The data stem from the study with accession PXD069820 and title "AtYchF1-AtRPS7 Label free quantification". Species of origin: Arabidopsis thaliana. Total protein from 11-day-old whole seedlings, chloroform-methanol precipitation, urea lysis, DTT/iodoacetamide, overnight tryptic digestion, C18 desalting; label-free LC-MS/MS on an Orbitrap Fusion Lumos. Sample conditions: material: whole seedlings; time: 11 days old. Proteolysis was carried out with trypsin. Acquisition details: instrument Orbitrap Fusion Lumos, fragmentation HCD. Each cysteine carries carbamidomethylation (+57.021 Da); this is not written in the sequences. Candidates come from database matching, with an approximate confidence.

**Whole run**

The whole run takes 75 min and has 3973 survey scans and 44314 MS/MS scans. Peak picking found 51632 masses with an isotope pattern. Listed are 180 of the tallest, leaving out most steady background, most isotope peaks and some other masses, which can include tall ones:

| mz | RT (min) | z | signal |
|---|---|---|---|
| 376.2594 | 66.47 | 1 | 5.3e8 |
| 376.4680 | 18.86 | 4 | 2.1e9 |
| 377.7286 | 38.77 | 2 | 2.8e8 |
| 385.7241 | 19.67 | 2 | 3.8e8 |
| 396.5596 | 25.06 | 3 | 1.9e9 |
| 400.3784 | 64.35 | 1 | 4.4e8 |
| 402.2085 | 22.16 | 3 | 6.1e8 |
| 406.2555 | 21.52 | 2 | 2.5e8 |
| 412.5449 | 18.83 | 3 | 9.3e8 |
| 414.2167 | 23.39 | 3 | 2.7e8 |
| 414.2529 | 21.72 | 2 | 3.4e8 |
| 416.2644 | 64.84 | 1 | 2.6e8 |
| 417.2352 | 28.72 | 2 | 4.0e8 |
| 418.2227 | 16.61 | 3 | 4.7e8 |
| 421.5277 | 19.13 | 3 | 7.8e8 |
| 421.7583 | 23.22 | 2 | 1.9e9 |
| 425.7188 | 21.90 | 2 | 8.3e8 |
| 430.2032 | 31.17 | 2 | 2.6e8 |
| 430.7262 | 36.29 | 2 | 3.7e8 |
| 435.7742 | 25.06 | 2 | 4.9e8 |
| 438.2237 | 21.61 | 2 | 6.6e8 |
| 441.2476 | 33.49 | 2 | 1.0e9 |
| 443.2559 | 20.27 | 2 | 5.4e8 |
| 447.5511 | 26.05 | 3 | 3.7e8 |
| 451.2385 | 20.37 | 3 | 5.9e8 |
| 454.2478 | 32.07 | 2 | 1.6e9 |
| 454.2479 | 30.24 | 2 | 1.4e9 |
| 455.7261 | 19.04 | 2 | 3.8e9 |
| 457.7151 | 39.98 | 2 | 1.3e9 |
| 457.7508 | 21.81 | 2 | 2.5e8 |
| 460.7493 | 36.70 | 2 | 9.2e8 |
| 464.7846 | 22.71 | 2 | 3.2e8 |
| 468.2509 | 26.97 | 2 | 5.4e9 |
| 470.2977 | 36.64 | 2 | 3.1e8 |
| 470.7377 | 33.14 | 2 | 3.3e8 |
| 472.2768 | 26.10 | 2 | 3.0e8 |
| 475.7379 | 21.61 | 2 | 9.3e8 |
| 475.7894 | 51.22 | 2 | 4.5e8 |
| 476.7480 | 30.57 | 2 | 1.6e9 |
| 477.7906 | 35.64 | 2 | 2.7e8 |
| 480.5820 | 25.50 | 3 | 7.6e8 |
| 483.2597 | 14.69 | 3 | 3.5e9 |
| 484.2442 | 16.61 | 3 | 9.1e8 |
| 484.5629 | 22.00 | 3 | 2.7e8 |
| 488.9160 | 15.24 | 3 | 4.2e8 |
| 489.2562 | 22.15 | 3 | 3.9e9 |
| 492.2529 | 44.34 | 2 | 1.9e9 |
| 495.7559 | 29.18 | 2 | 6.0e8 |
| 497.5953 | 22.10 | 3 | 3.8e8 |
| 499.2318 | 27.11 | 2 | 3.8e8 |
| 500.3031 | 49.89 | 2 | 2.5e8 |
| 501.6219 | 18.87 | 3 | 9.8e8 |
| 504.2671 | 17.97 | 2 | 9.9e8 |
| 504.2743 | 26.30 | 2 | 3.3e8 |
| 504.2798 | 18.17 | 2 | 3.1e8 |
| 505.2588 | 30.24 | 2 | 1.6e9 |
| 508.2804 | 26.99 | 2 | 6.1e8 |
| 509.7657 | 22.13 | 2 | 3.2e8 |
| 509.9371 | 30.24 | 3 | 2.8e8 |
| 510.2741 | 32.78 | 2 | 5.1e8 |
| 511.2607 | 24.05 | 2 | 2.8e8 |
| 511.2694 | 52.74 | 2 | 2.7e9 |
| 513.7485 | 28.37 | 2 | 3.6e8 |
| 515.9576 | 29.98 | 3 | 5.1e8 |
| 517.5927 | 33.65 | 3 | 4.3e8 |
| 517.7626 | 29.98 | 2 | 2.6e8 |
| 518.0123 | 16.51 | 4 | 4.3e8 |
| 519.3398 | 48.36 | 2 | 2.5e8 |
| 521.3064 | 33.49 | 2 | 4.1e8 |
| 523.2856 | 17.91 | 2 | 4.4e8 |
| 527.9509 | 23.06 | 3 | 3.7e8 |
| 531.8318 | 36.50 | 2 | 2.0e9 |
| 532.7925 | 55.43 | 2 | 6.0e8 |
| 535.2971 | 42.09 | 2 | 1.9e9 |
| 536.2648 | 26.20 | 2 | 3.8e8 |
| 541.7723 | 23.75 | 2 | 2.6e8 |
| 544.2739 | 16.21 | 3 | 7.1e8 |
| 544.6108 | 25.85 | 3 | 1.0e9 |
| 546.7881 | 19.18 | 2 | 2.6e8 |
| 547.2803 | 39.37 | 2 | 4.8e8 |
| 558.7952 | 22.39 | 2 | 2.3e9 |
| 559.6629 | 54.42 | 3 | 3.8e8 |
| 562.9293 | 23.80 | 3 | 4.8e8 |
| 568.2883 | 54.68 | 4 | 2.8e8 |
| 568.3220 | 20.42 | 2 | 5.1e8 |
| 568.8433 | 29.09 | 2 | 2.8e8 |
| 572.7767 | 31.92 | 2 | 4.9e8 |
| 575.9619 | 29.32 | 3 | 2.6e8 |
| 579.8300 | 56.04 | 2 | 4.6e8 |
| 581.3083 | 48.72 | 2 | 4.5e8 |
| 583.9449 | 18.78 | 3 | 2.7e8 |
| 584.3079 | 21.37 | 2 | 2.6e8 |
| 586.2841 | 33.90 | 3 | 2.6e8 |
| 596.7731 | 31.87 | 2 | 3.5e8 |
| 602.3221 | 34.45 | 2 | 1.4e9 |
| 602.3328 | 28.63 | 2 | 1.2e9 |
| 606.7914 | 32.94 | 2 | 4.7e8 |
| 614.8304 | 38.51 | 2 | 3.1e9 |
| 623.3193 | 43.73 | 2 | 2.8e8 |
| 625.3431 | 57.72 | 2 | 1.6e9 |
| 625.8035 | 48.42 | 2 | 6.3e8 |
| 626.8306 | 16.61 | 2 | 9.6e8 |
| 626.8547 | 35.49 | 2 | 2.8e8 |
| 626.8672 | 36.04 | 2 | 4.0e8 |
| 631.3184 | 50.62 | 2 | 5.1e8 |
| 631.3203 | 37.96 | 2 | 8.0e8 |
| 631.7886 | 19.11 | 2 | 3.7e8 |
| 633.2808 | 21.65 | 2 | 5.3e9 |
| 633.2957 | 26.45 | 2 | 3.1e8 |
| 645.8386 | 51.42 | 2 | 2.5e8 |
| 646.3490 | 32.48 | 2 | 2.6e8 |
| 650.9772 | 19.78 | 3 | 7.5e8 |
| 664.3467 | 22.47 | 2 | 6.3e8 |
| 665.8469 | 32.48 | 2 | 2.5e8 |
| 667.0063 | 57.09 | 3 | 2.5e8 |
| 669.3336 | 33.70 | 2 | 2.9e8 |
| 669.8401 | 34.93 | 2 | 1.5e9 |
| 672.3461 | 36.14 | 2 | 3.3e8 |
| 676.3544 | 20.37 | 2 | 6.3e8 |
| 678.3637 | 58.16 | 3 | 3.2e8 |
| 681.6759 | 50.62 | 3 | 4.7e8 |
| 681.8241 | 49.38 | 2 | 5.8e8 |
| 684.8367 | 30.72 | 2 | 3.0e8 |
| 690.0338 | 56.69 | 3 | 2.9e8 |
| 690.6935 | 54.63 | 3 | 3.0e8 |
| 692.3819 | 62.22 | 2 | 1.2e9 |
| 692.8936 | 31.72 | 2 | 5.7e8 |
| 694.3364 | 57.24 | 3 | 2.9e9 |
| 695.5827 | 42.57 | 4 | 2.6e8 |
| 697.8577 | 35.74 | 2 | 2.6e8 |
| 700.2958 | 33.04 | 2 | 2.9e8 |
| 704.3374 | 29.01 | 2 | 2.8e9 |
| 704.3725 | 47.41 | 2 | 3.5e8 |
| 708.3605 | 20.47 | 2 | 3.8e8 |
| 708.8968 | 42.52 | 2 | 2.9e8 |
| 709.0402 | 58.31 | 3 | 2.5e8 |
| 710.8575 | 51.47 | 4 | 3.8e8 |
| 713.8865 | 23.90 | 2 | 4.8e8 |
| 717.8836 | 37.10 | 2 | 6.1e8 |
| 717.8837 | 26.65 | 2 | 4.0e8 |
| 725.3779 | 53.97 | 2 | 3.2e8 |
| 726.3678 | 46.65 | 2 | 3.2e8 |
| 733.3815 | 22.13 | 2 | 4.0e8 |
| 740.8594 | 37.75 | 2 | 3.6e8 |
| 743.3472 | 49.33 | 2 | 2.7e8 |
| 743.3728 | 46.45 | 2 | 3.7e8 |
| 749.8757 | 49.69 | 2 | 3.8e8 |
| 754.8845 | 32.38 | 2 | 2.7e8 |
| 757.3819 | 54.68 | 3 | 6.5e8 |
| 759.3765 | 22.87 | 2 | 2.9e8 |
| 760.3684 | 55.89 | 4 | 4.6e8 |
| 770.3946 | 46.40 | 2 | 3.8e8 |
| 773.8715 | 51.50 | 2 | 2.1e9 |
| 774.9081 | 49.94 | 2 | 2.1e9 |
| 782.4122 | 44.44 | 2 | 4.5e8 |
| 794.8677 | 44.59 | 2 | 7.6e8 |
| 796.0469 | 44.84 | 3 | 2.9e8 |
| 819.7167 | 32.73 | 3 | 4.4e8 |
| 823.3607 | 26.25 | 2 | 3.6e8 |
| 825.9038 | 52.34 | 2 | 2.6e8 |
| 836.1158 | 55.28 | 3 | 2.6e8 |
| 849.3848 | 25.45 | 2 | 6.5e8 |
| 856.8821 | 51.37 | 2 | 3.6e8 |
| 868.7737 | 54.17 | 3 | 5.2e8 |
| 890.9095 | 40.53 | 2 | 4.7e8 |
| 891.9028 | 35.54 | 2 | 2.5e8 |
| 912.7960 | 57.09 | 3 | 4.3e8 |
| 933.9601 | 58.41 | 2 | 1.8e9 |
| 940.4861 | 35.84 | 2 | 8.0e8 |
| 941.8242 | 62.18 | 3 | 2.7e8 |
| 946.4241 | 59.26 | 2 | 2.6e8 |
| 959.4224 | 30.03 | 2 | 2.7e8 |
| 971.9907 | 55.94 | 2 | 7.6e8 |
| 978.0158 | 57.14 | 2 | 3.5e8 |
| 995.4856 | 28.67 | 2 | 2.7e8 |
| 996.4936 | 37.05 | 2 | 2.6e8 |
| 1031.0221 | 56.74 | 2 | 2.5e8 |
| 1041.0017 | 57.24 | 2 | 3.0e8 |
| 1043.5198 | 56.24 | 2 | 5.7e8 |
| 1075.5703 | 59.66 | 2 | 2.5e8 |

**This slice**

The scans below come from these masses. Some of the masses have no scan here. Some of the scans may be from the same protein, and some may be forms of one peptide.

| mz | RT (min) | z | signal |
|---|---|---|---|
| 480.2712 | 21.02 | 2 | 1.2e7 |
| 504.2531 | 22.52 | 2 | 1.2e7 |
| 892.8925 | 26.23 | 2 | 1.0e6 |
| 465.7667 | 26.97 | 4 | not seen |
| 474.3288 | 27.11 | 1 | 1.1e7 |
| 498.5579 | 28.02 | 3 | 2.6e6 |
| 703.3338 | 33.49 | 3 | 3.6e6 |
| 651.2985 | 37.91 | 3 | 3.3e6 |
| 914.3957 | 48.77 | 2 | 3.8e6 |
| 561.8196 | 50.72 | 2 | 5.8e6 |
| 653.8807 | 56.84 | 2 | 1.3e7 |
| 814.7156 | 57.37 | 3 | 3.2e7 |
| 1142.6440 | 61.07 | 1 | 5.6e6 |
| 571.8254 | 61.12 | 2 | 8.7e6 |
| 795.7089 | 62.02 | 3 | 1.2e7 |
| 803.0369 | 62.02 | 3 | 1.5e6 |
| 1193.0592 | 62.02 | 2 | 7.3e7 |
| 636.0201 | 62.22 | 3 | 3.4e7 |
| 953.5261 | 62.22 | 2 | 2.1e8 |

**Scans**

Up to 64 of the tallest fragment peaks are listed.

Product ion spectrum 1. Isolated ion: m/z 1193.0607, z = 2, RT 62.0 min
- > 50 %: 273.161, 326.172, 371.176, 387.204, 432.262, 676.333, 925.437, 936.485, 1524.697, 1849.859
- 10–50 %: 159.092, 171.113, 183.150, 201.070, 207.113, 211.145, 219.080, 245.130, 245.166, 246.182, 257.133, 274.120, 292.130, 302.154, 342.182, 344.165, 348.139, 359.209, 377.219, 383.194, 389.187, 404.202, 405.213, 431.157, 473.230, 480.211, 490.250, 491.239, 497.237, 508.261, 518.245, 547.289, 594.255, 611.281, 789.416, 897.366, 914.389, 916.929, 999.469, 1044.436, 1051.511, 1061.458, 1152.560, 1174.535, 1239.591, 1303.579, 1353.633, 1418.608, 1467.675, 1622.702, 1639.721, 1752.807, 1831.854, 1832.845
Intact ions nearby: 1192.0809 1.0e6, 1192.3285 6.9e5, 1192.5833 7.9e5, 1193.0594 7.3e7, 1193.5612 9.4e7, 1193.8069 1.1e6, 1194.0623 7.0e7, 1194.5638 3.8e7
Peaks accounted for:
ion	m/z
y2	246.182
y3	432.262
y4	547.289
y5	676.333
y6	789.416
y7	936.485
y8	1051.511
y9	1152.560
y10	1239.591
y11	1353.633
y12	1467.675
y13	1524.697
y14	1639.721
y15	1752.807
y16	1849.859
y16 2+	925.437
b2	171.113
b3	302.154
b4	389.187
y14-NH3	1622.702
y16-H2O	1831.854
y16-NH3	1832.845
y16-NH3 2+	916.929
b4-H2O	371.176
b5-H2O	518.245
internal-PL-CO	183.150
internal-MS-H2O	201.070
internal-PL	211.145
internal-MS	219.080
internal-LM	245.130
internal-PLD	326.172
internal-PLDG	383.194
internal-EDW	431.157
internal-PLDGN	497.237
internal-PLDGNN	611.281
imm(W)	159.092
Ranked matches:
- GLMSFPLDGNNSTDFIEDWVK [0.99]

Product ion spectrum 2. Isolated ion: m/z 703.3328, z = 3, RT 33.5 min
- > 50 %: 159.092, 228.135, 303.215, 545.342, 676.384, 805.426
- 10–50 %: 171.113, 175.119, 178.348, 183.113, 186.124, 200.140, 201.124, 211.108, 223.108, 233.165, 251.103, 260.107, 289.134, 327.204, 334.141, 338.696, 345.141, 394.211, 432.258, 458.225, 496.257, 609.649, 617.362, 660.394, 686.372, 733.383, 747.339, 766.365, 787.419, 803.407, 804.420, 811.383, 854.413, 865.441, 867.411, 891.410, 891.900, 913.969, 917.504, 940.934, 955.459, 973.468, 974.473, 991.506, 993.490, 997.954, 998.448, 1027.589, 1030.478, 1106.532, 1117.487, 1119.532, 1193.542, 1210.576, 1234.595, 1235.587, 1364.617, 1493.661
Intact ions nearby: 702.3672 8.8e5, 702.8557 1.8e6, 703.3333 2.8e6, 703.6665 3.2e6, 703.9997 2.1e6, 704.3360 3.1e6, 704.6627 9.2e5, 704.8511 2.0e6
Peaks accounted for:
ion	m/z
y1	175.119
y2	303.215
y3	432.258
y4	545.342
y5	676.384
y5 2+	338.696
y6	805.426
y7	991.506
y7 2+	496.257
y8	1106.532
y9	1235.587
y10	1364.617
y11	1493.661
y11 2+	747.339
y12 2+	811.383
y14 2+	940.934
y15 2+	997.954
b2	228.135
b3	327.204
b9	1117.487
y6-H2O	787.419
y6-H2O 2+	394.211
y7-NH3	974.473
b2-NH3	211.108
a2	200.140
internal-VC	260.107
internal-CK	289.134
imm(W)	159.092
y15 2+ isotope	998.448
Ranked matches:
- LNVCKEEEDWEMIEKR [0.99]

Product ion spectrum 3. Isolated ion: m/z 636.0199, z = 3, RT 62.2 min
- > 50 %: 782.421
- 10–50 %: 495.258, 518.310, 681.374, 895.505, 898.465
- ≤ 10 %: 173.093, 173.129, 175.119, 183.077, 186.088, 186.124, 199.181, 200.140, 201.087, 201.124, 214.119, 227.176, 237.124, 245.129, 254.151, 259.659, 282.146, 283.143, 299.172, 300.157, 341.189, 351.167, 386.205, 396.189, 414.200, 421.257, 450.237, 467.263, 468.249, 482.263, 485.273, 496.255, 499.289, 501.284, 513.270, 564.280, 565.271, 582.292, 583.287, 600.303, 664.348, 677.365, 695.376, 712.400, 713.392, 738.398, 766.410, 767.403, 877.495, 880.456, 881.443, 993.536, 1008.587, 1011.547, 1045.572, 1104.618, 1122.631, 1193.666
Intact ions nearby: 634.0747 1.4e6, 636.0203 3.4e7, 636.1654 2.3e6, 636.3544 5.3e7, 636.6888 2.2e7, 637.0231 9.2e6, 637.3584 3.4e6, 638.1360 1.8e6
Peaks accounted for:
ion	m/z
y1	175.119
y3	421.257
y4	518.310
y4 2+	259.659
y5	681.374
y5 2+	341.189
y6	782.421
y7	895.505
y8	1008.587
y9	1122.631
y10	1193.666
b2	201.087
b3	300.157
b4	414.200
b5	513.270
b6	600.303
b9	898.465
b10	1011.547
y4-NH3	501.284
y5-NH3	664.348
y7-H2O	877.495
y9-H2O	1104.618
b2-H2O	183.077
b3-H2O	282.146
b4-H2O	396.189
b5-H2O	495.258
b6-H2O	582.292
b7-H2O	695.376
b8-H2O	766.410
b9-H2O	880.456
b9-NH3	881.443
b10-H2O	993.536
a2	173.093
a4	386.205
a5	485.273
internal-SL-CO	173.129
internal-AN	186.088
internal-VN-CO	186.124
internal-LL-CO	199.181
internal-SL	201.124
internal-VN	214.119
internal-LL	227.176
internal-PF	245.129
internal-LAN	299.172
Ranked matches:
- EAVNVSLANLLTYPFVR [0.99]

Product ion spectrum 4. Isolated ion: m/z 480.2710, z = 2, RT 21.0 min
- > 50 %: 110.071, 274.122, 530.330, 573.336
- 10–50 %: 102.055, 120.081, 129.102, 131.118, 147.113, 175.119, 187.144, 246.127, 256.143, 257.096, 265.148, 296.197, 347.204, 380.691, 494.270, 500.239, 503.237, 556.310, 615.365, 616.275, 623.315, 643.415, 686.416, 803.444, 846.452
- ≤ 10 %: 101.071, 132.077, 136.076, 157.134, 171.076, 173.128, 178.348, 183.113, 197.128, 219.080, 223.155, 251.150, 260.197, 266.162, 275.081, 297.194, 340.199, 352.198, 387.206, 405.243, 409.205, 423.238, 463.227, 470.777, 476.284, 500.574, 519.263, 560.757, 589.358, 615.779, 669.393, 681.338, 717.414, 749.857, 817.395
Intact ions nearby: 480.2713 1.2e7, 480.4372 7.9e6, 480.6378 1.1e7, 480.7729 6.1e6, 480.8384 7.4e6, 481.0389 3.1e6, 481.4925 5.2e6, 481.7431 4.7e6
Peaks accounted for:
ion	m/z
y1	147.113
y3	405.243
y4	476.284
y5	573.336
y6	686.416
y7	846.452
b2	274.122
b3	387.206
y1-H2O	129.102
y5-NH3	556.310
y6-NH3	669.393
a2	246.127
internal-PAK[Carbamyl]	340.199
Ranked matches:
- ICLPAK[Carbamyl]SK [0.90]

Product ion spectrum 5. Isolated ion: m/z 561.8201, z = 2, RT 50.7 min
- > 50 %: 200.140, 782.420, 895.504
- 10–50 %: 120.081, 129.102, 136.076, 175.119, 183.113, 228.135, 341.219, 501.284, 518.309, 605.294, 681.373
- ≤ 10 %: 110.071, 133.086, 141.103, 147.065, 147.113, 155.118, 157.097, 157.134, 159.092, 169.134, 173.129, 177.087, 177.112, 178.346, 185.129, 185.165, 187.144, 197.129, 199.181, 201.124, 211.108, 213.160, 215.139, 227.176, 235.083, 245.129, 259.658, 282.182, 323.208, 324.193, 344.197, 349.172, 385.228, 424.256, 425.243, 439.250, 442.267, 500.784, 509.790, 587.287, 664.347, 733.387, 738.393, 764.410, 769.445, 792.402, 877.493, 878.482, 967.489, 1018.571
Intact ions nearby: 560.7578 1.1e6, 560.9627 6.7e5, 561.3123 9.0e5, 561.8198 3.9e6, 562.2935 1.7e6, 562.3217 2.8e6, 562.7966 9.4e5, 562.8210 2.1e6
Against scan 3, this peptide measures about 783.41 Da lighter. Recurring here: scan 3's y1, y4, y4 2+, y5, y6 and y7. Moved by the same mass: scan 3's b10 to 228.135 (b2 here).
Peaks accounted for:
ion	m/z
y1	175.119
y4	518.309
y4 2+	259.658
y5	681.373
y6	782.420
y7	895.504
b2	228.135
b3	341.219
b4	442.267
y4-NH3	501.284
y5-NH3	664.347
y6-H2O	764.410
y7-H2O	877.493
y7-NH3	878.482
y7-H2O 2+	439.250
b2-NH3	211.108
b3-H2O	323.208
b3-NH3	324.193
b4-H2O	424.256
b4-NH3	425.243
a2	200.140
internal-LT-CO	187.144
internal-LT-H2O	197.129
internal-LL-CO	199.181
internal-LT	215.139
internal-LL	227.176
internal-PF	245.129
internal-PFV	344.197
imm(F)	120.081
imm(Y)	136.076
Ranked matches:
- NLLTYPFVR [0.99]

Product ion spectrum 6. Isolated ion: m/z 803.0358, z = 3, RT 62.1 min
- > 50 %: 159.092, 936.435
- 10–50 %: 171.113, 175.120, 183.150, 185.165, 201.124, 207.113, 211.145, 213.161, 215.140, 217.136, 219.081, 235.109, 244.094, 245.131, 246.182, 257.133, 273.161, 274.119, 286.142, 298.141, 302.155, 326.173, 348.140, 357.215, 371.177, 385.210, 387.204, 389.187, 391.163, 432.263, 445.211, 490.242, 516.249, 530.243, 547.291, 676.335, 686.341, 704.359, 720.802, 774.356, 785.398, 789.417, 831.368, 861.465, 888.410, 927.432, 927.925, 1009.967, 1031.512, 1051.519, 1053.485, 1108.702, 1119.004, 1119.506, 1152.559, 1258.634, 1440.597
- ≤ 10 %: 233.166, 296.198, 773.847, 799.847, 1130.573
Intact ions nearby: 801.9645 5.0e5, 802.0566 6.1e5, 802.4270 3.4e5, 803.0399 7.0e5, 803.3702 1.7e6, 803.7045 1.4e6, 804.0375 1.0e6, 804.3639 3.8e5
Against scan 1, the neutral mass is about 21.98 Da heavier. Shared peaks include scan 1's b4, y2, y3, y4, y5, y6, y8 and y9. Shifted by that mass, divided by the ion's charge: scan 1's y16 2+ to 936.435.
Peaks accounted for:
ion	m/z
y2	246.182
y3	432.263
y4	547.291
y5	676.335
y6	789.417
y8	1051.519
y9	1152.559
y14 2+	831.368
y16 2+	936.435
y17 2+	1009.967
y18 2+	1053.485
y19 2+	1119.004
b2	171.113
b3	302.155
b4	389.187
y16-H2O 2+	927.432
y16-NH3 2+	927.925
b4-H2O	371.177
internal-PL-CO	183.150
internal-SF-CO	207.113
internal-PL	211.145
internal-LM-CO	217.136
internal-MS	219.081
internal-SF	235.109
internal-LM	245.131
imm(W)	159.092
y19 2+ isotope	1119.506
Ranked matches:
- GLMSFPLDGNNSTDFIEDWVK plus a sodium ion in place of a proton (+21.982 Da), site not determined [0.90]

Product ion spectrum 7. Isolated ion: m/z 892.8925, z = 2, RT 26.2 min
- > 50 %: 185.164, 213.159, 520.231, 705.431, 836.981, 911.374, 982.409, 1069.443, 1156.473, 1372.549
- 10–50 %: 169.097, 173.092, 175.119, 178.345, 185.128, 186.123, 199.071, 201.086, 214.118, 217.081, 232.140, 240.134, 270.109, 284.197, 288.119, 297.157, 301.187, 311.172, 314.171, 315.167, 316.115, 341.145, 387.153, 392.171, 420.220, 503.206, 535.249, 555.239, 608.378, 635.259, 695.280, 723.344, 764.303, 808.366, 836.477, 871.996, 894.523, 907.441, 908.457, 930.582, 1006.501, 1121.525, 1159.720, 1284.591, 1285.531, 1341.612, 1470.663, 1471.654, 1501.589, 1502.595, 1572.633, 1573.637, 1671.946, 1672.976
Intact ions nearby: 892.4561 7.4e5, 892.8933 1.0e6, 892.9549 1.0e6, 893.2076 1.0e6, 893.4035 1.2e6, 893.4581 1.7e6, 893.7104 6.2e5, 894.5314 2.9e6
Peaks accounted for:
ion	m/z
y1	175.119
y2	232.140
y3	392.171
y4	520.231
y5	635.259
y6	764.303
y7	911.374
y8	982.409
y9	1069.443
y10	1156.473
y11	1285.531
y12	1372.549
y13	1501.589
y14	1572.633
b2	213.159
b3	284.197
y4-NH3	503.206
a2	185.164
internal-AE-CO	173.092
internal-LA	185.128
internal-ES-H2O	199.071
internal-AE	201.086
internal-ES	217.081
internal-AES-H2O	270.109
internal-AES	288.119
internal-LAE	314.171
y13 isotope	1502.595
y14 isotope	1573.637
Ranked matches:
- VLAESESSAFEDQCGR [0.99]

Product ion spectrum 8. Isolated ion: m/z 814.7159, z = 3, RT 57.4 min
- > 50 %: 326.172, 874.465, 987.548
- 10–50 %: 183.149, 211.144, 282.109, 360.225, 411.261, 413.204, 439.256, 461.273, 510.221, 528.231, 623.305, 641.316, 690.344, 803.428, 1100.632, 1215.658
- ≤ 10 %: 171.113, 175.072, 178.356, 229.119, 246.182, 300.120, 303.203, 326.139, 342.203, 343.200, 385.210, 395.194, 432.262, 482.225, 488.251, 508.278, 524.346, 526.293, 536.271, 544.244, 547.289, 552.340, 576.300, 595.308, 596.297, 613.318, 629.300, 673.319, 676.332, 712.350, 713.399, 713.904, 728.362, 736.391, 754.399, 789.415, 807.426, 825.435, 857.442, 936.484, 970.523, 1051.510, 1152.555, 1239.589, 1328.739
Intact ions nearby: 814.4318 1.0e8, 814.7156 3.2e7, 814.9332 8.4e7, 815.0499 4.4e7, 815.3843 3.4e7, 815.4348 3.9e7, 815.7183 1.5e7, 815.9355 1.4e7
Peaks accounted for: no ion series assigned
Ranked matches: unidentified

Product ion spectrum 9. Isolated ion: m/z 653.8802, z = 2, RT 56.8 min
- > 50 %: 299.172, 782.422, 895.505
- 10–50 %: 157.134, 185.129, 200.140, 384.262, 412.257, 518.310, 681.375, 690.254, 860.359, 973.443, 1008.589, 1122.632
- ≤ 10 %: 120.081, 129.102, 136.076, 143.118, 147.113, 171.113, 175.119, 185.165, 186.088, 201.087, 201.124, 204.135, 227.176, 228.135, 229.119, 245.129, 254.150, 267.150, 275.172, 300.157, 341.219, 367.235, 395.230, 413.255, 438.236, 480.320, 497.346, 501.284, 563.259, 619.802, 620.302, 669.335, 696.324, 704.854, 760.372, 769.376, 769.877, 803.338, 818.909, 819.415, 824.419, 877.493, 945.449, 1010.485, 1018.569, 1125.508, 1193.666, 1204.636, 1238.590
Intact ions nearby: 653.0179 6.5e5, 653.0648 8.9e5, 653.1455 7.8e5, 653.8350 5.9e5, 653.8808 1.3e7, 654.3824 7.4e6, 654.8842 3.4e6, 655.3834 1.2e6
Against scan 5, this peptide measures about 184.12 Da heavier. The peaks in common include scan 5's y1, y4, y5, y6 and y7. Shifted by that mass: scan 5's b2 to 412.257 (b4 here).
Peaks accounted for:
ion	m/z
y1	175.119
y4	518.310
y5	681.375
y6	782.422
y7	895.505
y8	1008.589
y9	1122.632
y10	1193.666
b2	185.129
b3	299.172
b4	412.257
y4-NH3	501.284
y7-H2O	877.493
b4-NH3	395.230
a2	157.134
a4	384.262
internal-AN	186.088
internal-NL-CO	200.140
internal-LL	227.176
internal-NL	228.135
internal-PF	245.129
internal-NLL	341.219
imm(F)	120.081
imm(Y)	136.076
Ranked matches:
- LANLLTYPFVR [0.99]

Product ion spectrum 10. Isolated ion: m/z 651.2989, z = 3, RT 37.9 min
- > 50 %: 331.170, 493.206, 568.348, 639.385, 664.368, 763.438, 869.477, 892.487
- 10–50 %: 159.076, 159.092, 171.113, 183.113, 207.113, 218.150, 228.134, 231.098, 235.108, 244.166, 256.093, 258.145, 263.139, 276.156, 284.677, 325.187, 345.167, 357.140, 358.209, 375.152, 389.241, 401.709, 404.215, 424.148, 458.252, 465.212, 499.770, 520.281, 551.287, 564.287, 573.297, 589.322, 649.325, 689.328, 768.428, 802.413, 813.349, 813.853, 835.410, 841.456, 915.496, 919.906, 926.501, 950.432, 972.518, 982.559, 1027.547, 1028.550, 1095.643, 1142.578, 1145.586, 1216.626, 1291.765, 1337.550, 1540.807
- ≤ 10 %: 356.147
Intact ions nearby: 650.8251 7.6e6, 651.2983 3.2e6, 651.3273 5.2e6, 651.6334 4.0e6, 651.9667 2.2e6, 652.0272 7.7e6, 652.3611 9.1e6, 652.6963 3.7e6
Relative to scan 2, this peptide measures about 156.10 Da lighter. Shared peaks include scan 2's b2. Moved by the same mass: scan 2's y3 to 276.156 (y2 here), y4 to 389.241 (y3 here), y5 to 520.281 (y4 here), y6 to 649.325 (y5 here), y7 to 835.410 (y6 here).
Peaks accounted for:
ion	m/z
y2	276.156
y3	389.241
y4	520.281
y5	649.325
y6	835.410
y7	950.432
y10	1337.550
y12 2+	813.349
y14 2+	919.906
b2	228.134
y2-H2O	258.145
imm(W)	159.092
y12 2+ isotope	813.853
Ranked matches:
- LNVCKEEEDWEMIEK [0.90]
Likely interfering peptide: VAPEEHPVLLTEAPLNPK (3+), giving b2 171.113, y2 244.166, y3 358.209, y5 568.348, y6 639.385, y7 768.428, y8 869.477, b9 972.518, y9 982.559, y10 1095.643, y12 1291.765

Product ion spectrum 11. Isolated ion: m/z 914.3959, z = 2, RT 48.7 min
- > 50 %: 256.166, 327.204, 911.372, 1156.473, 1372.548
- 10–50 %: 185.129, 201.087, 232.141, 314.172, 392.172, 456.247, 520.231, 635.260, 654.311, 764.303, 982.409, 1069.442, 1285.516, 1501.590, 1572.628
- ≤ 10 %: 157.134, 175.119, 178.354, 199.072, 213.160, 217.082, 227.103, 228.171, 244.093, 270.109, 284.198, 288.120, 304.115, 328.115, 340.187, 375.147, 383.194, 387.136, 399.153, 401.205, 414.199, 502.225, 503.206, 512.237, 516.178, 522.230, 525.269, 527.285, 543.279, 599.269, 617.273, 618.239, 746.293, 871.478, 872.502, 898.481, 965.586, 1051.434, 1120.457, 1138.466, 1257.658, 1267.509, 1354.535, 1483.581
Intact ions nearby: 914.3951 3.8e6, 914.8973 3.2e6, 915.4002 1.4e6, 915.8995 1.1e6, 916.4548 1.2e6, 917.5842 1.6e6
Against scan 7, this peptide measures about 43.01 Da heavier. The peaks in common include that scan's y7, y8, y9, y10, y11, y12, y13 and y14. Shifted by that mass: scan 7's b2 to 256.166, b3 to 327.204.
Peaks accounted for:
ion	m/z
y1	175.119
y2	232.141
y3	392.172
y4	520.231
y5	635.260
y6	764.303
y7	911.372
y8	982.409
y9	1069.442
y10	1156.473
y11	1285.516
y12	1372.548
y13	1501.590
y14	1572.628
b2	256.166
b3	327.204
b4	456.247
b5	543.279
y3-NH3	375.147
y4-NH3	503.206
y6-H2O	746.293
y9-H2O	1051.434
y10-H2O	1138.466
y11-H2O	1267.509
y12-H2O	1354.535
y13-H2O	1483.581
b5-H2O	525.269
b6-H2O	654.311
a2	228.171
internal-LA-CO	157.134
internal-LA	185.129
internal-ES-H2O	199.072
internal-AE	201.087
internal-ES	217.082
internal-DQ	244.093
internal-AES-H2O	270.109
internal-AES	288.120
internal-SES	304.115
internal-LAE	314.172
internal-LAES	401.205
Ranked matches:
- [Carbamyl]-VLAESESSAFEDQCGR [0.85]

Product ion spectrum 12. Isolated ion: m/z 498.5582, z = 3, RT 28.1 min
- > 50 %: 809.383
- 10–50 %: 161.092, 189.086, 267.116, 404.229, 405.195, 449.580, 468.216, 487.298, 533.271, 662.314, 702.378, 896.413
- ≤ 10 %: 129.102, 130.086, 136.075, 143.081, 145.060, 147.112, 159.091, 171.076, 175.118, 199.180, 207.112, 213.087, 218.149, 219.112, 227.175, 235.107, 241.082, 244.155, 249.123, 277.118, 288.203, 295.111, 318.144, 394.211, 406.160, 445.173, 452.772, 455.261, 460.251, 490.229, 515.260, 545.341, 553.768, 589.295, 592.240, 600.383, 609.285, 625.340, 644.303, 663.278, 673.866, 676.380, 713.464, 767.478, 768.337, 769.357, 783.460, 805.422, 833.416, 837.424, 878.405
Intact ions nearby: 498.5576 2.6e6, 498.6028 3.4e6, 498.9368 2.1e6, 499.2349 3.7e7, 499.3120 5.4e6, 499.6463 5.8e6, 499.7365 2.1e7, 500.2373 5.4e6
Against scan 2, this peptide measures about 614.32 Da lighter. Shared peaks include that scan's y1, y4, y5 and y6.
Peaks accounted for:
ion	m/z
y1	175.118
y4	545.341
y5	676.380
y6	805.422
y8 2+	553.768
y6-H2O 2+	394.211
y9-H2O 2+	609.285
b2-H2O	241.082
imm(W)	159.091
Ranked matches:
- EEEDWEMIEKR [0.90]
Likely interfering peptide: KILEEVAIIPSKR (3+), giving y4 487.298, y5 600.383, y6 713.464, b7 783.460

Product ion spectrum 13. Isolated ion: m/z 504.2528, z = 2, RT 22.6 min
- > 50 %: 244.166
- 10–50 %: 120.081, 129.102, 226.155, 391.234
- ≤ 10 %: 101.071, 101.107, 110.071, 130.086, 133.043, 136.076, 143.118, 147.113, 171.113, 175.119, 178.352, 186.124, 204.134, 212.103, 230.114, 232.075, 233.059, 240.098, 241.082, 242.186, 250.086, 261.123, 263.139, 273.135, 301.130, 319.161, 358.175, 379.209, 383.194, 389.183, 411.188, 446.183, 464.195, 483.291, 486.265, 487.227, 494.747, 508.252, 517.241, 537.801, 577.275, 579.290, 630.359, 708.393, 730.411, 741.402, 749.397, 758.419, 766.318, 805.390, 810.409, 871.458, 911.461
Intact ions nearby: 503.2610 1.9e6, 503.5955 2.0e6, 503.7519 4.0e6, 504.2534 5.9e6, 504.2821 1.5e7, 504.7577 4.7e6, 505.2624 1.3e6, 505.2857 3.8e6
Peaks accounted for:
ion	m/z
y2	250.086
y7	766.318
b2	242.186
b5	483.291
b6	630.359
b7	758.419
y2-H2O	232.075
a1	101.107
imm(Q)	101.071
imm(F)	120.081
imm(C(cam))	133.043
Ranked matches:
- KLPSGFQCA [0.90]
Likely interfering peptide: QEGLAEGFR (2+), giving y1 175.119, y3 379.209, y4 508.252, y5 579.290, y7 749.397

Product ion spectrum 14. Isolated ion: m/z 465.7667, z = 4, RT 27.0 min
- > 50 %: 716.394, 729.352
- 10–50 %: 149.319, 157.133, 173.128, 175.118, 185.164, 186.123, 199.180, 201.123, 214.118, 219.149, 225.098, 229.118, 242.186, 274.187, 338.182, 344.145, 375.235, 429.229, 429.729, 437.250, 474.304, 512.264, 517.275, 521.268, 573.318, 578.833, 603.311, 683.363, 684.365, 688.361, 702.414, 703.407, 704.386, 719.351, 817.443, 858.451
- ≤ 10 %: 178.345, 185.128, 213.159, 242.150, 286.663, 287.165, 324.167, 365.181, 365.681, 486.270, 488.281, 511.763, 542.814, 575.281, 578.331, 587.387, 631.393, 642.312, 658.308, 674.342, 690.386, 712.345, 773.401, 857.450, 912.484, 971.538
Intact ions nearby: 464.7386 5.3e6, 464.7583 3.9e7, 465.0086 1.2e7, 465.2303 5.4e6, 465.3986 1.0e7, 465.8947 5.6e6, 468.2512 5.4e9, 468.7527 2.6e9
Peaks accounted for: no ion series assigned
Ranked matches: no confident match
Some peaks fit a peptide that may have been co-isolated: LSHVYTAILKPDNEVR (4+), giving y1 175.118, b2 201.123, y2 274.187, b3 338.182, b4 437.250, y4 517.275, y6 729.352, y7 857.450

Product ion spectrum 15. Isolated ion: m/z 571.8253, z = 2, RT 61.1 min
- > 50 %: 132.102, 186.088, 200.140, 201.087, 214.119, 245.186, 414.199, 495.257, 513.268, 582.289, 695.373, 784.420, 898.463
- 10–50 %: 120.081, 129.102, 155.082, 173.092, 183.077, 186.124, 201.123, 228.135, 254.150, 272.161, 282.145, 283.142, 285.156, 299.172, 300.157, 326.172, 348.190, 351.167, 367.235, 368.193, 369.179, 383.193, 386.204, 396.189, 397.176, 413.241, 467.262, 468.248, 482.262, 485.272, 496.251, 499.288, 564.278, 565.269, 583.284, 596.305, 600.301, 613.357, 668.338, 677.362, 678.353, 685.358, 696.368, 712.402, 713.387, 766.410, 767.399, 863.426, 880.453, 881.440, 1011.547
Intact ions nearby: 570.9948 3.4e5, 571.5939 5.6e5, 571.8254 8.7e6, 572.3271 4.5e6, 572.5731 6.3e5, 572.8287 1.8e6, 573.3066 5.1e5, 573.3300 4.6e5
Compared with scan 3, this peptide measures about 763.40 Da lighter. Shared peaks include that scan's b2, b3, b4, b5, b6, b9 and b10. Shifted by that mass: scan 3's y7 to 132.102 (y1 here), y8 to 245.186 (y2 here).
Peaks accounted for:
ion	m/z
y1	132.102
y2	245.186
b2	201.087
b3	300.157
b4	414.199
b5	513.268
b6	600.301
b7	713.387
b8	784.420
b9	898.463
b10	1011.547
y4-NH3	413.241
y6-NH3	613.357
b2-H2O	183.077
b3-H2O	282.145
b4-H2O	396.189
b4-NH3	397.176
b5-H2O	495.257
b6-H2O	582.289
b7-H2O	695.373
b8-H2O	766.410
b8-NH3	767.399
b9-H2O	880.453
b9-NH3	881.440
a2	173.092
a3	272.161
a4	386.204
a5	485.272
internal-AN	186.088
internal-VN-CO	186.124
internal-NL-CO	200.140
internal-SL	201.123
internal-VN	214.119
internal-NL	228.135
internal-AVN	285.156
internal-LAN	299.172
Ranked matches:
- EAVNVSLANLL [0.99]

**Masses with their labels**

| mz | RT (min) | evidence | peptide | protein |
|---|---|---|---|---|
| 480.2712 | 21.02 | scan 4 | ICLPAK[Carbamyl]SK | BCA2 (or a close relative) |
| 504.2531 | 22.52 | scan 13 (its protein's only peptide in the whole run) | KLPSGFQCA | AZI1 (rests on one peptide) |
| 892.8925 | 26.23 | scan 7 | VLAESESSAFEDQCGR | BCA2 |
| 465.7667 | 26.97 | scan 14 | unknown | - |
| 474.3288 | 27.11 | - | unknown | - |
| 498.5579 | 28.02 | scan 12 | EEEDWEMIEKR | At5g52840 |
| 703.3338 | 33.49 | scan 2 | LNVCKEEEDWEMIEKR | At5g52840 |
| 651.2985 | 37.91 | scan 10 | LNVCKEEEDWEMIEK | At5g52840 |
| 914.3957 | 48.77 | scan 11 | [Carbamyl]-VLAESESSAFEDQCGR | BCA2 |
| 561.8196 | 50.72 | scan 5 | NLLTYPFVR | BCA2 (or a close relative) |
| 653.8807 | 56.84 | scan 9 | LANLLTYPFVR | BCA2 (or a close relative) |
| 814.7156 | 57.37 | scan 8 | unknown | - |
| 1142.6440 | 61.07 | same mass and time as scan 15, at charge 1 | EAVNVSLANLL | BCA2 (or a close relative) |
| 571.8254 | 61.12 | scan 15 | EAVNVSLANLL | BCA2 (or a close relative) |
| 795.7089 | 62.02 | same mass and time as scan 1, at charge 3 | GLMSFPLDGNNSTDFIEDWVK | BCA2 (or a close relative) |
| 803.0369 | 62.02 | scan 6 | GLMSFPLDGNNSTDFIEDWVK plus a sodium ion in place of a proton (+21.982 Da), site not determined | BCA2 (or a close relative) |
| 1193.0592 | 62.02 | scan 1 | GLMSFPLDGNNSTDFIEDWVK | BCA2 (or a close relative) |
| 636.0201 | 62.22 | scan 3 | EAVNVSLANLLTYPFVR | BCA2 (or a close relative) |
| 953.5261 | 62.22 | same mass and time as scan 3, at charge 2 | EAVNVSLANLLTYPFVR | BCA2 (or a close relative) |

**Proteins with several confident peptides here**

- Scans 1, 3, 4, 5, 6, 7, 9, 11 and 15: 7 peptides of Beta carbonic anhydrase 2, chloroplastic (BCA2, P42737). These scans cover residues 230-274 and 278-294 of its 331 residues. 6 of the peptides could also come from a close relative.
- Scans 2, 10 and 12: 3 peptides of Probable NADH dehydrogenase [ubiquinone] 1 alpha subcomplex subunit 5, mitochondrial (At5g52840, Q9FLX7). These scans cover residues 65-80 of its 169 residues.